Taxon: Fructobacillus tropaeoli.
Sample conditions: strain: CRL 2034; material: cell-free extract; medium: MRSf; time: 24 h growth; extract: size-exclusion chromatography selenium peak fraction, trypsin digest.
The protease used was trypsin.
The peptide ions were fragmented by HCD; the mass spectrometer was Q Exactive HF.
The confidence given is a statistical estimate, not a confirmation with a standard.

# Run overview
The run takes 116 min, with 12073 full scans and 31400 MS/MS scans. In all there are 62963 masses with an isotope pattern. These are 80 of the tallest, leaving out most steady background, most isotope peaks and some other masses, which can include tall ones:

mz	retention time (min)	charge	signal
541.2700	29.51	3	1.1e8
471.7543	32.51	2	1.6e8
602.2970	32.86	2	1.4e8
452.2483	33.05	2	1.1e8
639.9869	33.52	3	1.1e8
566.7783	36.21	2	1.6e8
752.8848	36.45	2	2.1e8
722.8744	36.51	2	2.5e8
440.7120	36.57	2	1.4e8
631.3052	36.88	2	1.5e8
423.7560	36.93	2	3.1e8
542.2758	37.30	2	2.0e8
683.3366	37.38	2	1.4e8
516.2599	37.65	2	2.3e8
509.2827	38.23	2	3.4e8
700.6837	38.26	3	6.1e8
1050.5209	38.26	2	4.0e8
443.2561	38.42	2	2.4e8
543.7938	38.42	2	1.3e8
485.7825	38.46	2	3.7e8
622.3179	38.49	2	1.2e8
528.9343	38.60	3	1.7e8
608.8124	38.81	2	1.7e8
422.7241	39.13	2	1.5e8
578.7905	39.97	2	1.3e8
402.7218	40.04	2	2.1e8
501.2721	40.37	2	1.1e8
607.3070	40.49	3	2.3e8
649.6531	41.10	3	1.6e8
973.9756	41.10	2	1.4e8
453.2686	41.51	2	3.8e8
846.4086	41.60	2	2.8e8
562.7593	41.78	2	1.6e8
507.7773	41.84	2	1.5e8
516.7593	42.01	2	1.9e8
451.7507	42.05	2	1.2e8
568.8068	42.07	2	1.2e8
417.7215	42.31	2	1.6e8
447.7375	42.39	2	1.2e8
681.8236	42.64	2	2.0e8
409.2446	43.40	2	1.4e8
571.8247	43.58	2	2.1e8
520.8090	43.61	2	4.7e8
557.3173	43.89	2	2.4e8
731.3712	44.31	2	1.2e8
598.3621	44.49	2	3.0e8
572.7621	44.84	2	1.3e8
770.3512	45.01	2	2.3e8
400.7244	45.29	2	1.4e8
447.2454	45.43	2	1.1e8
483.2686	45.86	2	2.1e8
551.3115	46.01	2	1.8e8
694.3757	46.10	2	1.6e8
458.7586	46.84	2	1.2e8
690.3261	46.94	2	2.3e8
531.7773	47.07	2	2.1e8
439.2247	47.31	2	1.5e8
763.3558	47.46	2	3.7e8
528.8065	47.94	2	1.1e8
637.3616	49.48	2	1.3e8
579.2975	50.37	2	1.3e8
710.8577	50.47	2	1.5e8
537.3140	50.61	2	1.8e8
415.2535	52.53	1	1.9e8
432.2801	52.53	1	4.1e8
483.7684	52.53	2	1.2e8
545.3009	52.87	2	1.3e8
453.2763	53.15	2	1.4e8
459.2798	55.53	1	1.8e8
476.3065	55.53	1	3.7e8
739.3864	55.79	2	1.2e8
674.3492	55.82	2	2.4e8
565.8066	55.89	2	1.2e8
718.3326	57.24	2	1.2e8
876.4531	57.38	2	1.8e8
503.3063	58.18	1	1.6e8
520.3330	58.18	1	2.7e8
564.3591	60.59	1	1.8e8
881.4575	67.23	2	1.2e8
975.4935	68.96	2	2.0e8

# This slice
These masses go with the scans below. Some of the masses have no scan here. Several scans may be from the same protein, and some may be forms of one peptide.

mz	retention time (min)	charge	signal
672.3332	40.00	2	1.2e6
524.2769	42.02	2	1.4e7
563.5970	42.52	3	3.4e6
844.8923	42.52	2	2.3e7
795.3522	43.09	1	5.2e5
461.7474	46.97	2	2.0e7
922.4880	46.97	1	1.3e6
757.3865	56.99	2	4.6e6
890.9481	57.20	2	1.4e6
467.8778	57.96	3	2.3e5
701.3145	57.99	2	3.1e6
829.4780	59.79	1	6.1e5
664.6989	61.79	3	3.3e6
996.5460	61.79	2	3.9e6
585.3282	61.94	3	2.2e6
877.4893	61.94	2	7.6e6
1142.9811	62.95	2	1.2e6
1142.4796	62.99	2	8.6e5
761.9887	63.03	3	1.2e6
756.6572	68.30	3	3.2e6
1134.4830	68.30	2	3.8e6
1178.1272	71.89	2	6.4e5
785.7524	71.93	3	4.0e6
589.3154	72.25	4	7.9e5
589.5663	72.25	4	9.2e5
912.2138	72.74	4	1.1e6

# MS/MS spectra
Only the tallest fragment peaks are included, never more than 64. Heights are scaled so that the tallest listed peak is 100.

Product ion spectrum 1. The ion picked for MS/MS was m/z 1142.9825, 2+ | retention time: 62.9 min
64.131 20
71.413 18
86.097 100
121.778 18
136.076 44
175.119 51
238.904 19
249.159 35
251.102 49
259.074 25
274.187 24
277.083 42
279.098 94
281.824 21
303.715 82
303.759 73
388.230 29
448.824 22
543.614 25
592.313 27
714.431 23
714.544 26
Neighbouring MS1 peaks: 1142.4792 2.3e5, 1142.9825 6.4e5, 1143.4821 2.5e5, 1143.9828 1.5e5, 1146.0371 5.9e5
Ranking:
1. DYIEM[+15.9949]FGDDYNTPDGFNVR with an M+1 precursor (0.60)
Labelled peaks:
  175.119 y(1)
  274.187 y(2)
  388.230 y(3)
  279.098 b(2)
  251.102 a(2)
  259.074 internal-EM[+15.9949]-18
  277.083 internal-EM[+15.9949]
  86.097 L/I immonium
  136.076 Y immonium

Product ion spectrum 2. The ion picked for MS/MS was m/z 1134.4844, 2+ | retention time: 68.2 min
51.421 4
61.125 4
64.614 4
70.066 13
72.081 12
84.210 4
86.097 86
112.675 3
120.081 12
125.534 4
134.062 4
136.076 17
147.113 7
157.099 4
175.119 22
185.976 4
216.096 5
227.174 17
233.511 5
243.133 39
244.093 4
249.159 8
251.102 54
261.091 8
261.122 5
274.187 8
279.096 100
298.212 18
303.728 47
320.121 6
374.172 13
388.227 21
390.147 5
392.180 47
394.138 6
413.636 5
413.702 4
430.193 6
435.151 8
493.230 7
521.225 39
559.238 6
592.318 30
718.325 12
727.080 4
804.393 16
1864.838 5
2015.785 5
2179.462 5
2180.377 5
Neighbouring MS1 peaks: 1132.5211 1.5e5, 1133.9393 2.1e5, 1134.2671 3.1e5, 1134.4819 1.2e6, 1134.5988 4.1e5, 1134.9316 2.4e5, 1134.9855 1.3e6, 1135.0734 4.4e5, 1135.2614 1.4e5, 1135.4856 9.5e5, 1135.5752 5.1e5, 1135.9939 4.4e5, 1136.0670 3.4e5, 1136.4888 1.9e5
Ranking:
1. DYIEMFGDDYNTPDGFNVR (0.90)
Labelled peaks:
  175.119 y(1)
  274.187 y(2)
  388.227 y(3)
  592.318 y(5)
  804.393 y(7)
  279.096 b(2)
  392.180 b(3)
  521.225 b(4)
  261.091 b(2)-18
  374.172 b(3)-18
  251.102 a(2)
  493.230 a(4)
  216.096 internal-NT
  243.133 internal-IE
  320.121 internal-FGD
  435.151 internal-FGDD
  70.066 P immonium
  72.081 V immonium
  86.097 L/I immonium
  120.081 F immonium
  136.076 Y immonium

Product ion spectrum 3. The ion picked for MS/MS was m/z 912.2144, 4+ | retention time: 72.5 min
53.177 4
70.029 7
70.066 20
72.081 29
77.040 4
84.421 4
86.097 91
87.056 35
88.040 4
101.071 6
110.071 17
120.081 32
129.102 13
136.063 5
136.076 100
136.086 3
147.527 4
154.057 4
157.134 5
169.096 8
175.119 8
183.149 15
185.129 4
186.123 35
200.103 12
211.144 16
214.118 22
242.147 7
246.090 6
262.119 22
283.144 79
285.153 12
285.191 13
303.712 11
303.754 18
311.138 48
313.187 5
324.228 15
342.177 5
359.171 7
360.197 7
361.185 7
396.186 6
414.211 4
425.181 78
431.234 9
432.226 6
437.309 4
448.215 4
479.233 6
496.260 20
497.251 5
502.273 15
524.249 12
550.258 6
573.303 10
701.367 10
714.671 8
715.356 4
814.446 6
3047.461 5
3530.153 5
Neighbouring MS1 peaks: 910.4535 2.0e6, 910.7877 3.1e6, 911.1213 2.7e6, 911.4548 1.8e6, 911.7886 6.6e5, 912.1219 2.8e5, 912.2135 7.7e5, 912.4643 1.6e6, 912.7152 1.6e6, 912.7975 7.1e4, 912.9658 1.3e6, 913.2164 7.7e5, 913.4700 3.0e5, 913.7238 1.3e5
Ranking:
1. YFNVAGAIEDGSIGEDHGPETHLVPIILQAAAGQR (0.90)
Labelled peaks:
  175.119 y(1)
  360.197 y(3)
  431.234 y(4)
  502.273 y(5)
  573.303 y(6)
  701.367 y(7)
  814.446 y(8)
  311.138 b(2)
  425.181 b(3)
  524.249 b(4)
  414.211 y(4)-17
  283.144 a(2)
  157.134 internal-AI-28
  183.149 internal-PI-28
  185.129 internal-AI
  186.123 internal-NV-28
  200.103 internal-QA
  211.144 internal-PI
  214.118 internal-NV
  242.147 internal-LQ
  262.119 internal-FN
  285.153 internal-NVA
  313.187 internal-LQA
  324.228 internal-PII
  342.177 internal-NVAG
  361.185 internal-FNV
  432.226 internal-FNVA
  437.309 internal-PIIL
  70.066 P immonium
  72.081 V immonium
  86.097 L/I immonium
  87.056 N immonium
  88.040 D immonium
  101.071 Q immonium
  110.071 H immonium
  120.081 F immonium
  136.076 Y immonium

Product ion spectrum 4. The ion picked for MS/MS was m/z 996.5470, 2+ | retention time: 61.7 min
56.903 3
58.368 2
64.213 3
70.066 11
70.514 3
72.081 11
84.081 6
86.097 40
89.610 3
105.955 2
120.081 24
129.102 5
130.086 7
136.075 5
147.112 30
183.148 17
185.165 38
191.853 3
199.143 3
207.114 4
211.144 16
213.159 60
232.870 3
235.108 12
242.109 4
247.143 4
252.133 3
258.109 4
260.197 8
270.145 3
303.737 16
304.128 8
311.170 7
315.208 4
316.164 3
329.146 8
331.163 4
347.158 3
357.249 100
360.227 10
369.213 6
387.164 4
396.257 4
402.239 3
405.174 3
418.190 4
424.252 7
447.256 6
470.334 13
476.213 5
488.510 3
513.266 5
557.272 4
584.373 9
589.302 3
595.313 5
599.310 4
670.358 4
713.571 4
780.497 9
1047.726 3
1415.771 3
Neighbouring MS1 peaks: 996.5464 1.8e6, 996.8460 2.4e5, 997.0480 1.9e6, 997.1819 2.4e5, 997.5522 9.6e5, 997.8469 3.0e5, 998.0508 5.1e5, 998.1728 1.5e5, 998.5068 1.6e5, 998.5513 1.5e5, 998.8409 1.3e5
Ranking:
1. IVFSSTAATYGNPVNIPIK (0.99)
Labelled peaks:
  147.112 y(1)
  260.197 y(2)
  357.249 y(3)
  470.334 y(4)
  584.373 y(5)
  780.497 y(7)
  213.159 b(2)
  360.227 b(3)
  447.256 b(4)
  129.102 y(1)-18
  130.086 y(1)-17
  185.165 a(2)
  183.148 internal-IP-28
  207.114 internal-FS-28
  211.144 internal-IP
  235.108 internal-FS
  247.143 internal-VF
  311.170 internal-NPV
  331.163 internal-STAA
  347.158 internal-SSTA
  424.252 internal-PVNI
  70.066 P immonium
  72.081 V immonium
  84.081 K-17 immonium
  86.097 L/I immonium
  120.081 F immonium
  136.075 Y immonium

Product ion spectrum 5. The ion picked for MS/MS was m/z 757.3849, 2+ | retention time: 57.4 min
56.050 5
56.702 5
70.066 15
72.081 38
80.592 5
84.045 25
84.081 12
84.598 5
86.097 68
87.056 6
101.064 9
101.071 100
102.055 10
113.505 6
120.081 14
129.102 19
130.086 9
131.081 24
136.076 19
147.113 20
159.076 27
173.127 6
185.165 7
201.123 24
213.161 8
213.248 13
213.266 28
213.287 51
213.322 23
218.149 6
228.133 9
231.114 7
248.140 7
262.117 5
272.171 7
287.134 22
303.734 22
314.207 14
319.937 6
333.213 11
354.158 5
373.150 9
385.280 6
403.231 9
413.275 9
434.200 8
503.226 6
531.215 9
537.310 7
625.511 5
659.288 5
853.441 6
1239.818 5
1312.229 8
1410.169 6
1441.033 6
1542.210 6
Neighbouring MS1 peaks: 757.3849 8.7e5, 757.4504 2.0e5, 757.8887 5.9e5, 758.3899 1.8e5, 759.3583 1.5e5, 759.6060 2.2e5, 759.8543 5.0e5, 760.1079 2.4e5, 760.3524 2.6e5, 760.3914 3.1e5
Ranking:
1. SAQFNLGSATGFSVK (0.99)
Labelled peaks:
  147.113 y(1)
  333.213 y(3)
  853.441 y(9)
  159.076 b(2)
  287.134 b(3)
  434.200 b(4)
  129.102 y(1)-18
  130.086 y(1)-17
  531.215 b(5)-17
  131.081 a(2)
  72.081 V immonium
  84.045 Q-17 immonium
  84.081 K-17 immonium
  86.097 L/I immonium
  87.056 N immonium
  101.071 Q immonium
  120.081 F immonium

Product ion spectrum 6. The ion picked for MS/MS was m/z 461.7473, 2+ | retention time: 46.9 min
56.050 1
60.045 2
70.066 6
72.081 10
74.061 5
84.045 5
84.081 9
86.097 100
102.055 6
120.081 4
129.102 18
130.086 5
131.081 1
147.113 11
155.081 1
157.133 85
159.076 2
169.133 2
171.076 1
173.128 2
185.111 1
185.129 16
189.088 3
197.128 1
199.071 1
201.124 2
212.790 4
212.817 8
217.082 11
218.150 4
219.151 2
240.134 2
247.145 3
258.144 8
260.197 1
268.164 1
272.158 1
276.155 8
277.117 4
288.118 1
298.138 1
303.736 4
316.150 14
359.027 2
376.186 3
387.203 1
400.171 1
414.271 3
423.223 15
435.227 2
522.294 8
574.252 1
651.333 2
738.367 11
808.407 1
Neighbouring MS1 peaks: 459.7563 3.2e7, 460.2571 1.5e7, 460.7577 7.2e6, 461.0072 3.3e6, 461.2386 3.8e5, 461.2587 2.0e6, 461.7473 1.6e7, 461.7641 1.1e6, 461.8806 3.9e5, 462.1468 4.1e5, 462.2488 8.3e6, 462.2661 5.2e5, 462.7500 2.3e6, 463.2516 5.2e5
Ranking:
1. ALSEVFEK (0.99)
Labelled peaks:
  147.113 y(1)
  276.155 y(2)
  423.223 y(3)
  522.294 y(4)
  651.333 y(5)
  738.367 y(6)
  185.129 b(2)
  272.158 b(3)
  129.102 y(1)-18
  130.086 y(1)-17
  258.144 y(2)-18
  157.133 a(2)
  173.128 internal-LS-28
  189.088 internal-SE-28
  199.071 internal-SE-18
  201.124 internal-LS
  217.082 internal-SE
  219.151 internal-VF-28
  247.145 internal-VF
  277.117 internal-FE
  298.138 internal-SEV-18
  316.150 internal-SEV
  376.186 internal-EVF
  60.045 S immonium
  72.081 V immonium
  84.045 E-18 immonium
  84.081 K-17 immonium
  86.097 L/I immonium
  102.055 E immonium
  120.081 F immonium

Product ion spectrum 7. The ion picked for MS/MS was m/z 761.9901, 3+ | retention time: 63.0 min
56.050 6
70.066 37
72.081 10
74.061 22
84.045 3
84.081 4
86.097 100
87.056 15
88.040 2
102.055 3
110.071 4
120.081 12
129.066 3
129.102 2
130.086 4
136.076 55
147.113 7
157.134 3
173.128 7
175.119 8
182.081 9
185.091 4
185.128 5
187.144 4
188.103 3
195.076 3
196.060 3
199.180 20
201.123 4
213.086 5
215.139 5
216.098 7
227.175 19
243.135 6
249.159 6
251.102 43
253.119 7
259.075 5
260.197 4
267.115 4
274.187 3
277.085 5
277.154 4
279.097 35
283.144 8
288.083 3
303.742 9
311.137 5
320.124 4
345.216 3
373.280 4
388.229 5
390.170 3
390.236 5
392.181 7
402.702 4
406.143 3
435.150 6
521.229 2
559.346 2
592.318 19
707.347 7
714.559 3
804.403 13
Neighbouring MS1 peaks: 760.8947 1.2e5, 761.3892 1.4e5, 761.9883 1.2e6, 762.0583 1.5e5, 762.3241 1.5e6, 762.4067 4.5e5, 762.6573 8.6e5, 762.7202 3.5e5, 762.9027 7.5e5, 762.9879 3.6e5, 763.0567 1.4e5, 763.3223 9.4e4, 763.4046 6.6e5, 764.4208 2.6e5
Compared with scan 2, the neutral mass is about 15.99 Da heavier. Recurring here: scan 2's b(2), b(3), y(1), y(2), y(3), y(5) and y(7).
Ranking:
1. DYIEM[+15.9949]FGDDYNTPDGFNVR (0.99)
Labelled peaks:
  175.119 y(1)
  274.187 y(2)
  388.229 y(3)
  592.318 y(5)
  707.347 y(6)
  804.403 y(7)
  402.702 y(7)(2+)
  279.097 b(2)
  392.181 b(3)
  88.040 a(1)
  251.102 a(2)
  185.091 internal-PD-28
  188.103 internal-NT-28
  213.086 internal-PD
  215.139 internal-IE-28
  216.098 internal-NT
  243.135 internal-IE
  249.159 internal-YI-28
  259.075 internal-EM[+15.9949]-18
  277.085 internal-EM[+15.9949]
  277.154 internal-YI
  288.083 internal-GDD
  320.124 internal-FGD
  390.170 internal-IEM[+15.9949]
  435.150 internal-FGDD
  70.066 P immonium
  72.081 V immonium
  74.061 T immonium
  84.045 E-18 immonium
  86.097 L/I immonium
  87.056 N immonium
  102.055 E immonium
  120.081 F immonium
  136.076 Y immonium

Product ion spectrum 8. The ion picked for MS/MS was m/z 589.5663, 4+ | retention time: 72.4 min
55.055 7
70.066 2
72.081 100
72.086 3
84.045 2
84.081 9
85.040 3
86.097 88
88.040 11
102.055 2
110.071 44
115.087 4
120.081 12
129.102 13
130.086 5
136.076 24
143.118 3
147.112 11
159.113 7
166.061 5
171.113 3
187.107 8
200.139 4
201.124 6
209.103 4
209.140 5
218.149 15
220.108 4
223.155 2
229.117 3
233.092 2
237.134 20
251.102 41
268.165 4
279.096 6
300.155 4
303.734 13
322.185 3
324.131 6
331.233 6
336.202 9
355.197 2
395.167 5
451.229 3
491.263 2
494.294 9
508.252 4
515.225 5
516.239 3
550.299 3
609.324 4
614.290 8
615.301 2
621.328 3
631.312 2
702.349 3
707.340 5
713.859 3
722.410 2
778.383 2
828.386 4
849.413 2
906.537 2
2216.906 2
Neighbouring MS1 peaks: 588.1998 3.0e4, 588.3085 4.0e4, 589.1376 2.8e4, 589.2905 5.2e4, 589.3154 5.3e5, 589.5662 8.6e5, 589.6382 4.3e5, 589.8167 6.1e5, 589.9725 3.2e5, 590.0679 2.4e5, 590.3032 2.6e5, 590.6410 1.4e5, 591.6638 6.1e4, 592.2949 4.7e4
Ranking:
1. DYVHVVDLADAHILALDYLAK with an M+1 precursor (0.99)
Labelled peaks:
  147.112 y(1)
  218.149 y(2)
  331.233 y(3)
  494.294 y(4)
  609.324 y(5)
  722.410 y(6)
  906.537 y(8)
  279.096 b(2)
  515.225 b(4)
  614.290 b(5)
  828.386 b(7)
  129.102 y(1)-18
  130.086 y(1)-17
  200.139 y(2)-18
  201.124 y(2)-17
  88.040 a(1)
  251.102 a(2)
  209.103 internal-AH
  209.140 internal-VH-28
  229.117 internal-DL
  237.134 internal-VH
  300.155 internal-DLA
  322.185 internal-AHI
  324.131 internal-DAH
  336.202 internal-VHV
  395.167 internal-ADAH
  451.229 internal-HVVD
  72.081 V immonium
  84.081 K-17 immonium
  86.097 L/I immonium
  110.071 H immonium
  136.076 Y immonium

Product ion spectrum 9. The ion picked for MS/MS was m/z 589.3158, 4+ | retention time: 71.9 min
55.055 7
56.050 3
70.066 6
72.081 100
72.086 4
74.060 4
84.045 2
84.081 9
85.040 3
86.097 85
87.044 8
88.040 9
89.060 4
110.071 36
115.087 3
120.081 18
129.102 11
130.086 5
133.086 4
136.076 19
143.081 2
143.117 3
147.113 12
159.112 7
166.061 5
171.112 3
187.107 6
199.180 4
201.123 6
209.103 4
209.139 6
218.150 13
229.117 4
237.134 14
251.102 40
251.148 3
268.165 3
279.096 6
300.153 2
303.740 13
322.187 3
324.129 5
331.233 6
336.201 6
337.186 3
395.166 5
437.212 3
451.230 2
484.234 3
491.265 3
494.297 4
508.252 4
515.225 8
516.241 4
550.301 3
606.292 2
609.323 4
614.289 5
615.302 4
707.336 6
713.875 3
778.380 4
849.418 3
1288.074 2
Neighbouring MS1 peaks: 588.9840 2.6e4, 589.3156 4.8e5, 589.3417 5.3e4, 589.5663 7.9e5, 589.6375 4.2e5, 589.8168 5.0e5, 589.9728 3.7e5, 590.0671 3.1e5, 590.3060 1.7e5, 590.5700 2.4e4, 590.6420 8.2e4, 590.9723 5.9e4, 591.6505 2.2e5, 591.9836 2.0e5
Ranking:
1. DYVHVVDLADAHILALDYLAK (0.90)
Labelled peaks:
  147.113 y(1)
  74.060 y(1)(2+)
  218.150 y(2)
  331.233 y(3)
  494.297 y(4)
  609.323 y(5)
  279.096 b(2)
  515.225 b(4)
  614.289 b(5)
  129.102 y(1)-18
  130.086 y(1)-17
  201.123 y(2)-17
  88.040 a(1)
  251.102 a(2)
  209.103 internal-AH
  209.139 internal-VH-28
  229.117 internal-DL
  237.134 internal-VH
  251.148 internal-HI
  300.153 internal-DLA
  322.187 internal-AHI
  324.129 internal-DAH
  336.201 internal-VHV
  395.166 internal-ADAH
  437.212 internal-DAHI
  451.230 internal-HVVD
  72.081 V immonium
  84.081 K-17 immonium
  86.097 L/I immonium
  110.071 H immonium
  136.076 Y immonium

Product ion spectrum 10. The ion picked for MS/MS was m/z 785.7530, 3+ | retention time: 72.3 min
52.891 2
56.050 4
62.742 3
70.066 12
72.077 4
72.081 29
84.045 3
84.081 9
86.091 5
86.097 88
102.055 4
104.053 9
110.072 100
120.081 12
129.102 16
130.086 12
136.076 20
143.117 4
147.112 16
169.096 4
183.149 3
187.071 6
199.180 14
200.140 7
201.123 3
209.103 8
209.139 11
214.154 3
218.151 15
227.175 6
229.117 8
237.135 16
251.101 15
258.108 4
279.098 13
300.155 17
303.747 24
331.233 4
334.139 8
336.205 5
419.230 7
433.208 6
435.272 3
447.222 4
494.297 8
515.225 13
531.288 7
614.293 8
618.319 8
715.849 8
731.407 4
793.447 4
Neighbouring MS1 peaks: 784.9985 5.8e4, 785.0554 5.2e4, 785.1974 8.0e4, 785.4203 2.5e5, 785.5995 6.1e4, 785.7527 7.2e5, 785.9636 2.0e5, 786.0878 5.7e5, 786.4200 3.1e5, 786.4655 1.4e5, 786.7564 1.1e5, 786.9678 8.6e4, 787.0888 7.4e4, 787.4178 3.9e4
Ranking:
1. DYVHVVDLADAHILALDYLAK with an M+1 precursor (0.90)
Labelled peaks:
  147.112 y(1)
  218.151 y(2)
  331.233 y(3)
  494.297 y(4)
  793.447 y(7)
  279.098 b(2)
  515.225 b(4)
  614.293 b(5)
  129.102 y(1)-18
  130.086 y(1)-17
  200.140 y(2)-18
  201.123 y(2)-17
  715.849 b(13)-18(2+)
  251.101 a(2)
  187.071 internal-AD
  199.180 internal-IL-28
  209.103 internal-AH
  209.139 internal-VH-28
  227.175 internal-IL
  229.117 internal-DL
  237.135 internal-VH
  258.108 internal-ADA
  300.155 internal-DLA
  336.205 internal-VHV
  435.272 internal-VHVV
  72.081 V immonium
  84.081 K-17 immonium
  86.097 L/I immonium
  110.072 H immonium
  136.076 Y immonium

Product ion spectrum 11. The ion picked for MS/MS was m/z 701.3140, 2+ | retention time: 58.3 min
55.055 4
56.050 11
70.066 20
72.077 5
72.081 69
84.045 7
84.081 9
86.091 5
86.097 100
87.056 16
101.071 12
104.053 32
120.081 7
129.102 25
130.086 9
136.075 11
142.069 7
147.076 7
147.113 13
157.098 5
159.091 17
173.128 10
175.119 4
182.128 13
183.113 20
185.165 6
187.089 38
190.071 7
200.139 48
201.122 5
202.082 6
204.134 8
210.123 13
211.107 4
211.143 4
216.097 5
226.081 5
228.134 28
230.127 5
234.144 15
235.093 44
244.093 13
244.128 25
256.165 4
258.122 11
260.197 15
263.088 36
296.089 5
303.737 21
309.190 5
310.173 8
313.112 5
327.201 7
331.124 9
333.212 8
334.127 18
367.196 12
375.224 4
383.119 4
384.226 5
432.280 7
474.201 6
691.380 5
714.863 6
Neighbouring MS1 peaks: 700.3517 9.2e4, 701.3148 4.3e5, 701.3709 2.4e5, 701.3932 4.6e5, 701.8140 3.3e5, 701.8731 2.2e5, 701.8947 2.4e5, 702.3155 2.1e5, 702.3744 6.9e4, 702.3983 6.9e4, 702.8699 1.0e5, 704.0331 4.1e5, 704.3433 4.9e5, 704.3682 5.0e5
Ranking:
1. MMAWADSAYDIK (0.90)
Labelled peaks:
  147.113 y(1)
  260.197 y(2)
  375.224 y(3)
  263.088 b(2)
  334.127 b(3)
  129.102 y(1)-18
  130.086 y(1)-17
  235.093 a(2)
  84.081 K-17 immonium
  86.097 L/I immonium
  104.053 M immonium
  136.075 Y immonium
  159.091 W immonium
Probably mixed in: QVVGVLDQMVVSK, charge 2, m/z 701.40; its peaks: b(2) 228.134, y(2) 234.144, b(3) 327.201, y(3) 333.212, b(4) 384.226, y(4) 432.280, y(6) 691.380

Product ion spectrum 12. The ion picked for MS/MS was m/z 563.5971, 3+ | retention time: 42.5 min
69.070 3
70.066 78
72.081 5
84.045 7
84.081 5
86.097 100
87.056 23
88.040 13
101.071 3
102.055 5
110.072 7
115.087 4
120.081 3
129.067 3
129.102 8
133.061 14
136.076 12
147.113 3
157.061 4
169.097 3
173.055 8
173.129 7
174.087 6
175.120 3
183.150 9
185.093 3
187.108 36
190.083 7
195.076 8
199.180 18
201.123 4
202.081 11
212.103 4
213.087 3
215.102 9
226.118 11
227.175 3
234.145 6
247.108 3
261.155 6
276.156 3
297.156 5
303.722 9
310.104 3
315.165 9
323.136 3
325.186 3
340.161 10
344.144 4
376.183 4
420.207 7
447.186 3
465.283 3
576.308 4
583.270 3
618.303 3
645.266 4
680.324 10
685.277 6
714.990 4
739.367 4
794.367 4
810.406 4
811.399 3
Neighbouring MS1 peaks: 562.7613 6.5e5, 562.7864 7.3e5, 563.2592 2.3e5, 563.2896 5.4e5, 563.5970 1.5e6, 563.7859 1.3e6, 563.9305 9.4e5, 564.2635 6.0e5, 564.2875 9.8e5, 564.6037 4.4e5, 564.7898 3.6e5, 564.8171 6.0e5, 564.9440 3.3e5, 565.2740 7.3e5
Ranking:
1. ETDPQNPINPYGESK (0.99)
Labelled peaks:
  147.113 y(1)
  234.145 y(2)
  420.207 y(4)
  583.270 y(5)
  680.324 y(6)
  794.367 y(7)
  685.277 b(6)
  129.102 y(1)-18
  213.087 b(2)-18
  102.055 a(1)
  212.103 internal-NP
  226.118 internal-PQ
  325.186 internal-NPI
  340.161 internal-PQN
  447.186 internal-PYGE
  70.066 P immonium
  84.045 E-18 immonium
  84.081 K-17 immonium
  86.097 L/I immonium
  87.056 N immonium
  88.040 D immonium
  101.071 Q immonium
  136.076 Y immonium

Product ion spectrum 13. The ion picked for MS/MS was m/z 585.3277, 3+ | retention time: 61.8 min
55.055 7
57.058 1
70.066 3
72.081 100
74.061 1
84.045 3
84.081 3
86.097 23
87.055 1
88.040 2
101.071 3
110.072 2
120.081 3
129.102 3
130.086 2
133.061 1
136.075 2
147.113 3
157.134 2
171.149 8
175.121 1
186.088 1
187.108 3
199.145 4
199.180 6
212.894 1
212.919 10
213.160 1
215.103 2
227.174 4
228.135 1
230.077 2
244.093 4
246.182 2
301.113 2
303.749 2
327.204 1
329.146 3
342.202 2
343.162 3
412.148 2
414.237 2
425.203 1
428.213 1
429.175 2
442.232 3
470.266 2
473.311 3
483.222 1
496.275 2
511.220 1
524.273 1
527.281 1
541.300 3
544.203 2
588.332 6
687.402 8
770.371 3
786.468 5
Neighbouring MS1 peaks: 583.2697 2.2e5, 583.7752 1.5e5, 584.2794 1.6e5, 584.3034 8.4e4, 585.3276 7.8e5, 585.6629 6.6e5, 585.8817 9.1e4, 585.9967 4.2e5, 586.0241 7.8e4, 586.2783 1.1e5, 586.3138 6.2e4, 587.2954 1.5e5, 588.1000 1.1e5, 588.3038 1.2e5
Ranking:
1. LLDQGQDVVVVDNLVK (0.99)
Labelled peaks:
  147.113 y(1)
  74.061 y(1)(2+)
  246.182 y(2)
  473.311 y(4)
  588.332 y(5)
  687.402 y(6)
  786.468 y(7)
  227.174 b(2)
  342.202 b(3)
  470.266 b(4)
  527.281 b(5)
  770.371 b(7)
  129.102 y(1)-18
  130.086 y(1)-17
  199.180 a(2)
  171.149 internal-VV-28
  186.088 internal-QG
  187.108 internal-DV-28
  199.145 internal-VV
  213.160 internal-LV
  215.103 internal-DV
  228.135 internal-NL
  230.077 internal-DN
  244.093 internal-DQ
  301.113 internal-DQG
  327.204 internal-NLV
  329.146 internal-VDN
  343.162 internal-QDV
  428.213 internal-VVDN
  429.175 internal-DQGQ
  442.232 internal-QDVV
  72.081 V immonium
  84.045 Q-17 immonium
  84.081 K-17 immonium
  86.097 L/I immonium
  87.055 N immonium
  88.040 D immonium
  101.071 Q immonium

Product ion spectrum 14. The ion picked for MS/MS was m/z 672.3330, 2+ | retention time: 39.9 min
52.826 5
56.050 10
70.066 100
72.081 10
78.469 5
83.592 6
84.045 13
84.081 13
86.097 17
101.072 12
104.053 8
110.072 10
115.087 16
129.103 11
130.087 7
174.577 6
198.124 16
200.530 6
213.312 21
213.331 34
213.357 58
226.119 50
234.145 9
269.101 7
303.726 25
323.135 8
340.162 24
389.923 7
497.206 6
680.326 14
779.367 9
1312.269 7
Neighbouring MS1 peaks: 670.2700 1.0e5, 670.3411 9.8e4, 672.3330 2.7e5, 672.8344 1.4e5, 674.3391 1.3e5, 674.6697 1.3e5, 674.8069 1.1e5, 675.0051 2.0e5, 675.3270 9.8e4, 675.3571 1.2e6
Against scan 12, the neutral mass is about 345.12 Da lighter. Shared peaks include that scan's y(2) and y(6). Shifted by that mass: scan 12's b(6) to 340.162 (b(3) here).
Ranking:
1. PQNPINPYGESK (0.80)
Labelled peaks:
  234.145 y(2)
  680.326 y(6)
  226.119 b(2)
  340.162 b(3)
  129.103 y(1)-18
  130.087 y(1)-17
  323.135 b(3)-17
  198.124 a(2)
  70.066 P immonium
  84.045 E-18 immonium
  84.081 K-17 immonium
  86.097 L/I immonium
  101.072 Q immonium

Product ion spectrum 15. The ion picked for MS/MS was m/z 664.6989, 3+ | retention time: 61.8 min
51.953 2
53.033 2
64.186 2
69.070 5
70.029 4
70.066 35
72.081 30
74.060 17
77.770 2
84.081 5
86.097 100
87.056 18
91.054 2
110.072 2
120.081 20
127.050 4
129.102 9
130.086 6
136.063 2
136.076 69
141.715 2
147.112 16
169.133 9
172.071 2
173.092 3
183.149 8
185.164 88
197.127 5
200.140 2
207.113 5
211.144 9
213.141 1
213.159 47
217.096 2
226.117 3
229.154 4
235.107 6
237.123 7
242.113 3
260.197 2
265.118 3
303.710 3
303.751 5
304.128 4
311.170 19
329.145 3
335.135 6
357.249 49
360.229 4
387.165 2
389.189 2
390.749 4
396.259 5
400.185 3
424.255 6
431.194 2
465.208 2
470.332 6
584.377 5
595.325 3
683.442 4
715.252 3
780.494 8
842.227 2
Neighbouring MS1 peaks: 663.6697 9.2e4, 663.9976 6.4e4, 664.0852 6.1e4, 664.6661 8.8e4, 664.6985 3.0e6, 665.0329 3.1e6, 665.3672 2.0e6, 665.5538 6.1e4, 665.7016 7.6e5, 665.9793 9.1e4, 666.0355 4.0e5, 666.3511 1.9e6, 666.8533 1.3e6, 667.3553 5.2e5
Same neutral mass as scan 4, at another charge and at about the same time. The peaks in common include scan 4's b(2), b(3), y(1), y(2), y(3), y(4), y(5) and y(7).
Ranking:
1. IVFSSTAATYGNPVNIPIK (0.99)
Labelled peaks:
  147.112 y(1)
  74.060 y(1)(2+)
  260.197 y(2)
  357.249 y(3)
  470.332 y(4)
  584.377 y(5)
  683.442 y(6)
  780.494 y(7)
  390.749 y(7)(2+)
  213.159 b(2)
  360.229 b(3)
  129.102 y(1)-18
  130.086 y(1)-17
  185.164 a(2)
  169.133 internal-PV-28
  172.071 internal-GN
  173.092 internal-TA
  183.149 internal-IP-28
  197.127 internal-PV
  207.113 internal-FS-28
  211.144 internal-IP
  217.096 internal-FS-18
  235.107 internal-FS
  237.123 internal-TY-28
  265.118 internal-TY
  311.170 internal-NPV
  335.135 internal-YGN
  424.255 internal-PVNI
  70.066 P immonium
  72.081 V immonium
  84.081 K-17 immonium
  86.097 L/I immonium
  87.056 N immonium
  120.081 F immonium
  136.076 Y immonium

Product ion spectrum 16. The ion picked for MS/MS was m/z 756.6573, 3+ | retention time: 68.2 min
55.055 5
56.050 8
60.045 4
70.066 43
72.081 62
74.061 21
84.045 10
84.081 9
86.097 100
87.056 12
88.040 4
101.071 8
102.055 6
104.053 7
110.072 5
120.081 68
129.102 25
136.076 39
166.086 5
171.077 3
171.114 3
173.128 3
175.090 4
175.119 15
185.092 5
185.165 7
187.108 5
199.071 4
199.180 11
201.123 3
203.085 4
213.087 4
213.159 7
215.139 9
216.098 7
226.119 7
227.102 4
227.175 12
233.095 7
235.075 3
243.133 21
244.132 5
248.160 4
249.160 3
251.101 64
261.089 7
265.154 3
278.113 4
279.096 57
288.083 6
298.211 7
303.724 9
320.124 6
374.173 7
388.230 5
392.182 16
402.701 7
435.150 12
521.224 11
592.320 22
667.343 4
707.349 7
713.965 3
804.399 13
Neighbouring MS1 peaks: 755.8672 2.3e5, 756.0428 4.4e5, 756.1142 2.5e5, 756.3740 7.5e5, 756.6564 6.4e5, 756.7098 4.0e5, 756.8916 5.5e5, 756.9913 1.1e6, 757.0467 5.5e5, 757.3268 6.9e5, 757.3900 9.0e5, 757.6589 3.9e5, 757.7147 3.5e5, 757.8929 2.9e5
Same neutral mass as scan 2, at another charge and at about the same time. The peaks in common include that scan's b(2), b(3), b(4), y(1), y(3), y(5) and y(7).
Ranking:
1. DYIEMFGDDYNTPDGFNVR (0.90)
Labelled peaks:
  175.119 y(1)
  388.230 y(3)
  592.320 y(5)
  707.349 y(6)
  804.399 y(7)
  402.701 y(7)(2+)
  279.096 b(2)
  392.182 b(3)
  521.224 b(4)
  261.089 b(2)-18
  374.173 b(3)-18
  88.040 a(1)
  251.101 a(2)
  185.092 internal-PD-28
  213.087 internal-PD
  215.139 internal-IE-28
  216.098 internal-NT
  243.133 internal-IE
  278.113 internal-YN
  288.083 internal-GDD
  320.124 internal-FGD
  435.150 internal-FGDD
  70.066 P immonium
  72.081 V immonium
  74.061 T immonium
  84.045 E-18 immonium
  86.097 L/I immonium
  87.056 N immonium
  102.055 E immonium
  104.053 M immonium
  120.081 F immonium
  136.076 Y immonium

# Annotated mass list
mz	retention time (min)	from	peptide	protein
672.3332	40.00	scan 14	PQNPINPYGESK (uncertain)	UDP-glucose 4-epimerase (A0A3F3H110), if the peptide is right
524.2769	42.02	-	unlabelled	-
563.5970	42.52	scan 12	ETDPQNPINPYGESK	UDP-glucose 4-epimerase (A0A3F3H110)
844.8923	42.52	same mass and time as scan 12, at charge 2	ETDPQNPINPYGESK	UDP-glucose 4-epimerase (A0A3F3H110)
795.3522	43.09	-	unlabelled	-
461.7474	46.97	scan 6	ALSEVFEK	UDP-glucose 4-epimerase (A0A3F3H110)
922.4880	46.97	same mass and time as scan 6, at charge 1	ALSEVFEK	UDP-glucose 4-epimerase (A0A3F3H110)
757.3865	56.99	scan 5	SAQFNLGSATGFSVK	UDP-glucose 4-epimerase (A0A3F3H110)
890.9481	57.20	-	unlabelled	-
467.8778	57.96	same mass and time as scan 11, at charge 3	MMAWADSAYDIK	UDP-glucose 4-epimerase (A0A3F3H110)
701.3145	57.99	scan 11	MMAWADSAYDIK	UDP-glucose 4-epimerase (A0A3F3H110)
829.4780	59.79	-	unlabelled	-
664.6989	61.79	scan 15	IVFSSTAATYGNPVNIPIK	UDP-glucose 4-epimerase (A0A3F3H110)
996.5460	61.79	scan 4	IVFSSTAATYGNPVNIPIK	UDP-glucose 4-epimerase (A0A3F3H110)
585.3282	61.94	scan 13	LLDQGQDVVVVDNLVK	UDP-glucose 4-epimerase (A0A3F3H110)
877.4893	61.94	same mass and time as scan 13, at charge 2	LLDQGQDVVVVDNLVK	UDP-glucose 4-epimerase (A0A3F3H110)
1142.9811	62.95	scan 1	DYIEM[+15.9949]FGDDYNTPDGFNVR with an M+1 precursor (uncertain)	UDP-glucose 4-epimerase (A0A3F3H110), if the peptide is right
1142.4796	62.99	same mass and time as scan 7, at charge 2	DYIEM[+15.9949]FGDDYNTPDGFNVR	UDP-glucose 4-epimerase (A0A3F3H110)
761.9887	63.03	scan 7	DYIEM[+15.9949]FGDDYNTPDGFNVR	UDP-glucose 4-epimerase (A0A3F3H110)
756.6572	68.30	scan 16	DYIEMFGDDYNTPDGFNVR	UDP-glucose 4-epimerase (A0A3F3H110)
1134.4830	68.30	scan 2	DYIEMFGDDYNTPDGFNVR	UDP-glucose 4-epimerase (A0A3F3H110)
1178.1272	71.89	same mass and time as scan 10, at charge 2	DYVHVVDLADAHILALDYLAK with an M+1 precursor	UDP-glucose 4-epimerase (A0A3F3H110)
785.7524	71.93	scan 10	DYVHVVDLADAHILALDYLAK with an M+1 precursor	UDP-glucose 4-epimerase (A0A3F3H110)
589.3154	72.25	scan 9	DYVHVVDLADAHILALDYLAK	UDP-glucose 4-epimerase (A0A3F3H110)
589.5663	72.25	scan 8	DYVHVVDLADAHILALDYLAK with an M+1 precursor	UDP-glucose 4-epimerase (A0A3F3H110)
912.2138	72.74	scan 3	YFNVAGAIEDGSIGEDHGPETHLVPIILQAAAGQR	UDP-glucose 4-epimerase (A0A3F3H110)

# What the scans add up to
- Scans 2, 3, 4, 5, 6, 7, 8, 9, 10, 11, 12, 13, 15 and 16: 9 peptides of UDP-glucose 4-epimerase (FTRO_0070890, A0A3F3H110). These scans cover residues 20-35, 57-64, 112-145, 151-162, 168-242 and 246-260 of its 331 residues. Scans 1 and 14 may belong here too.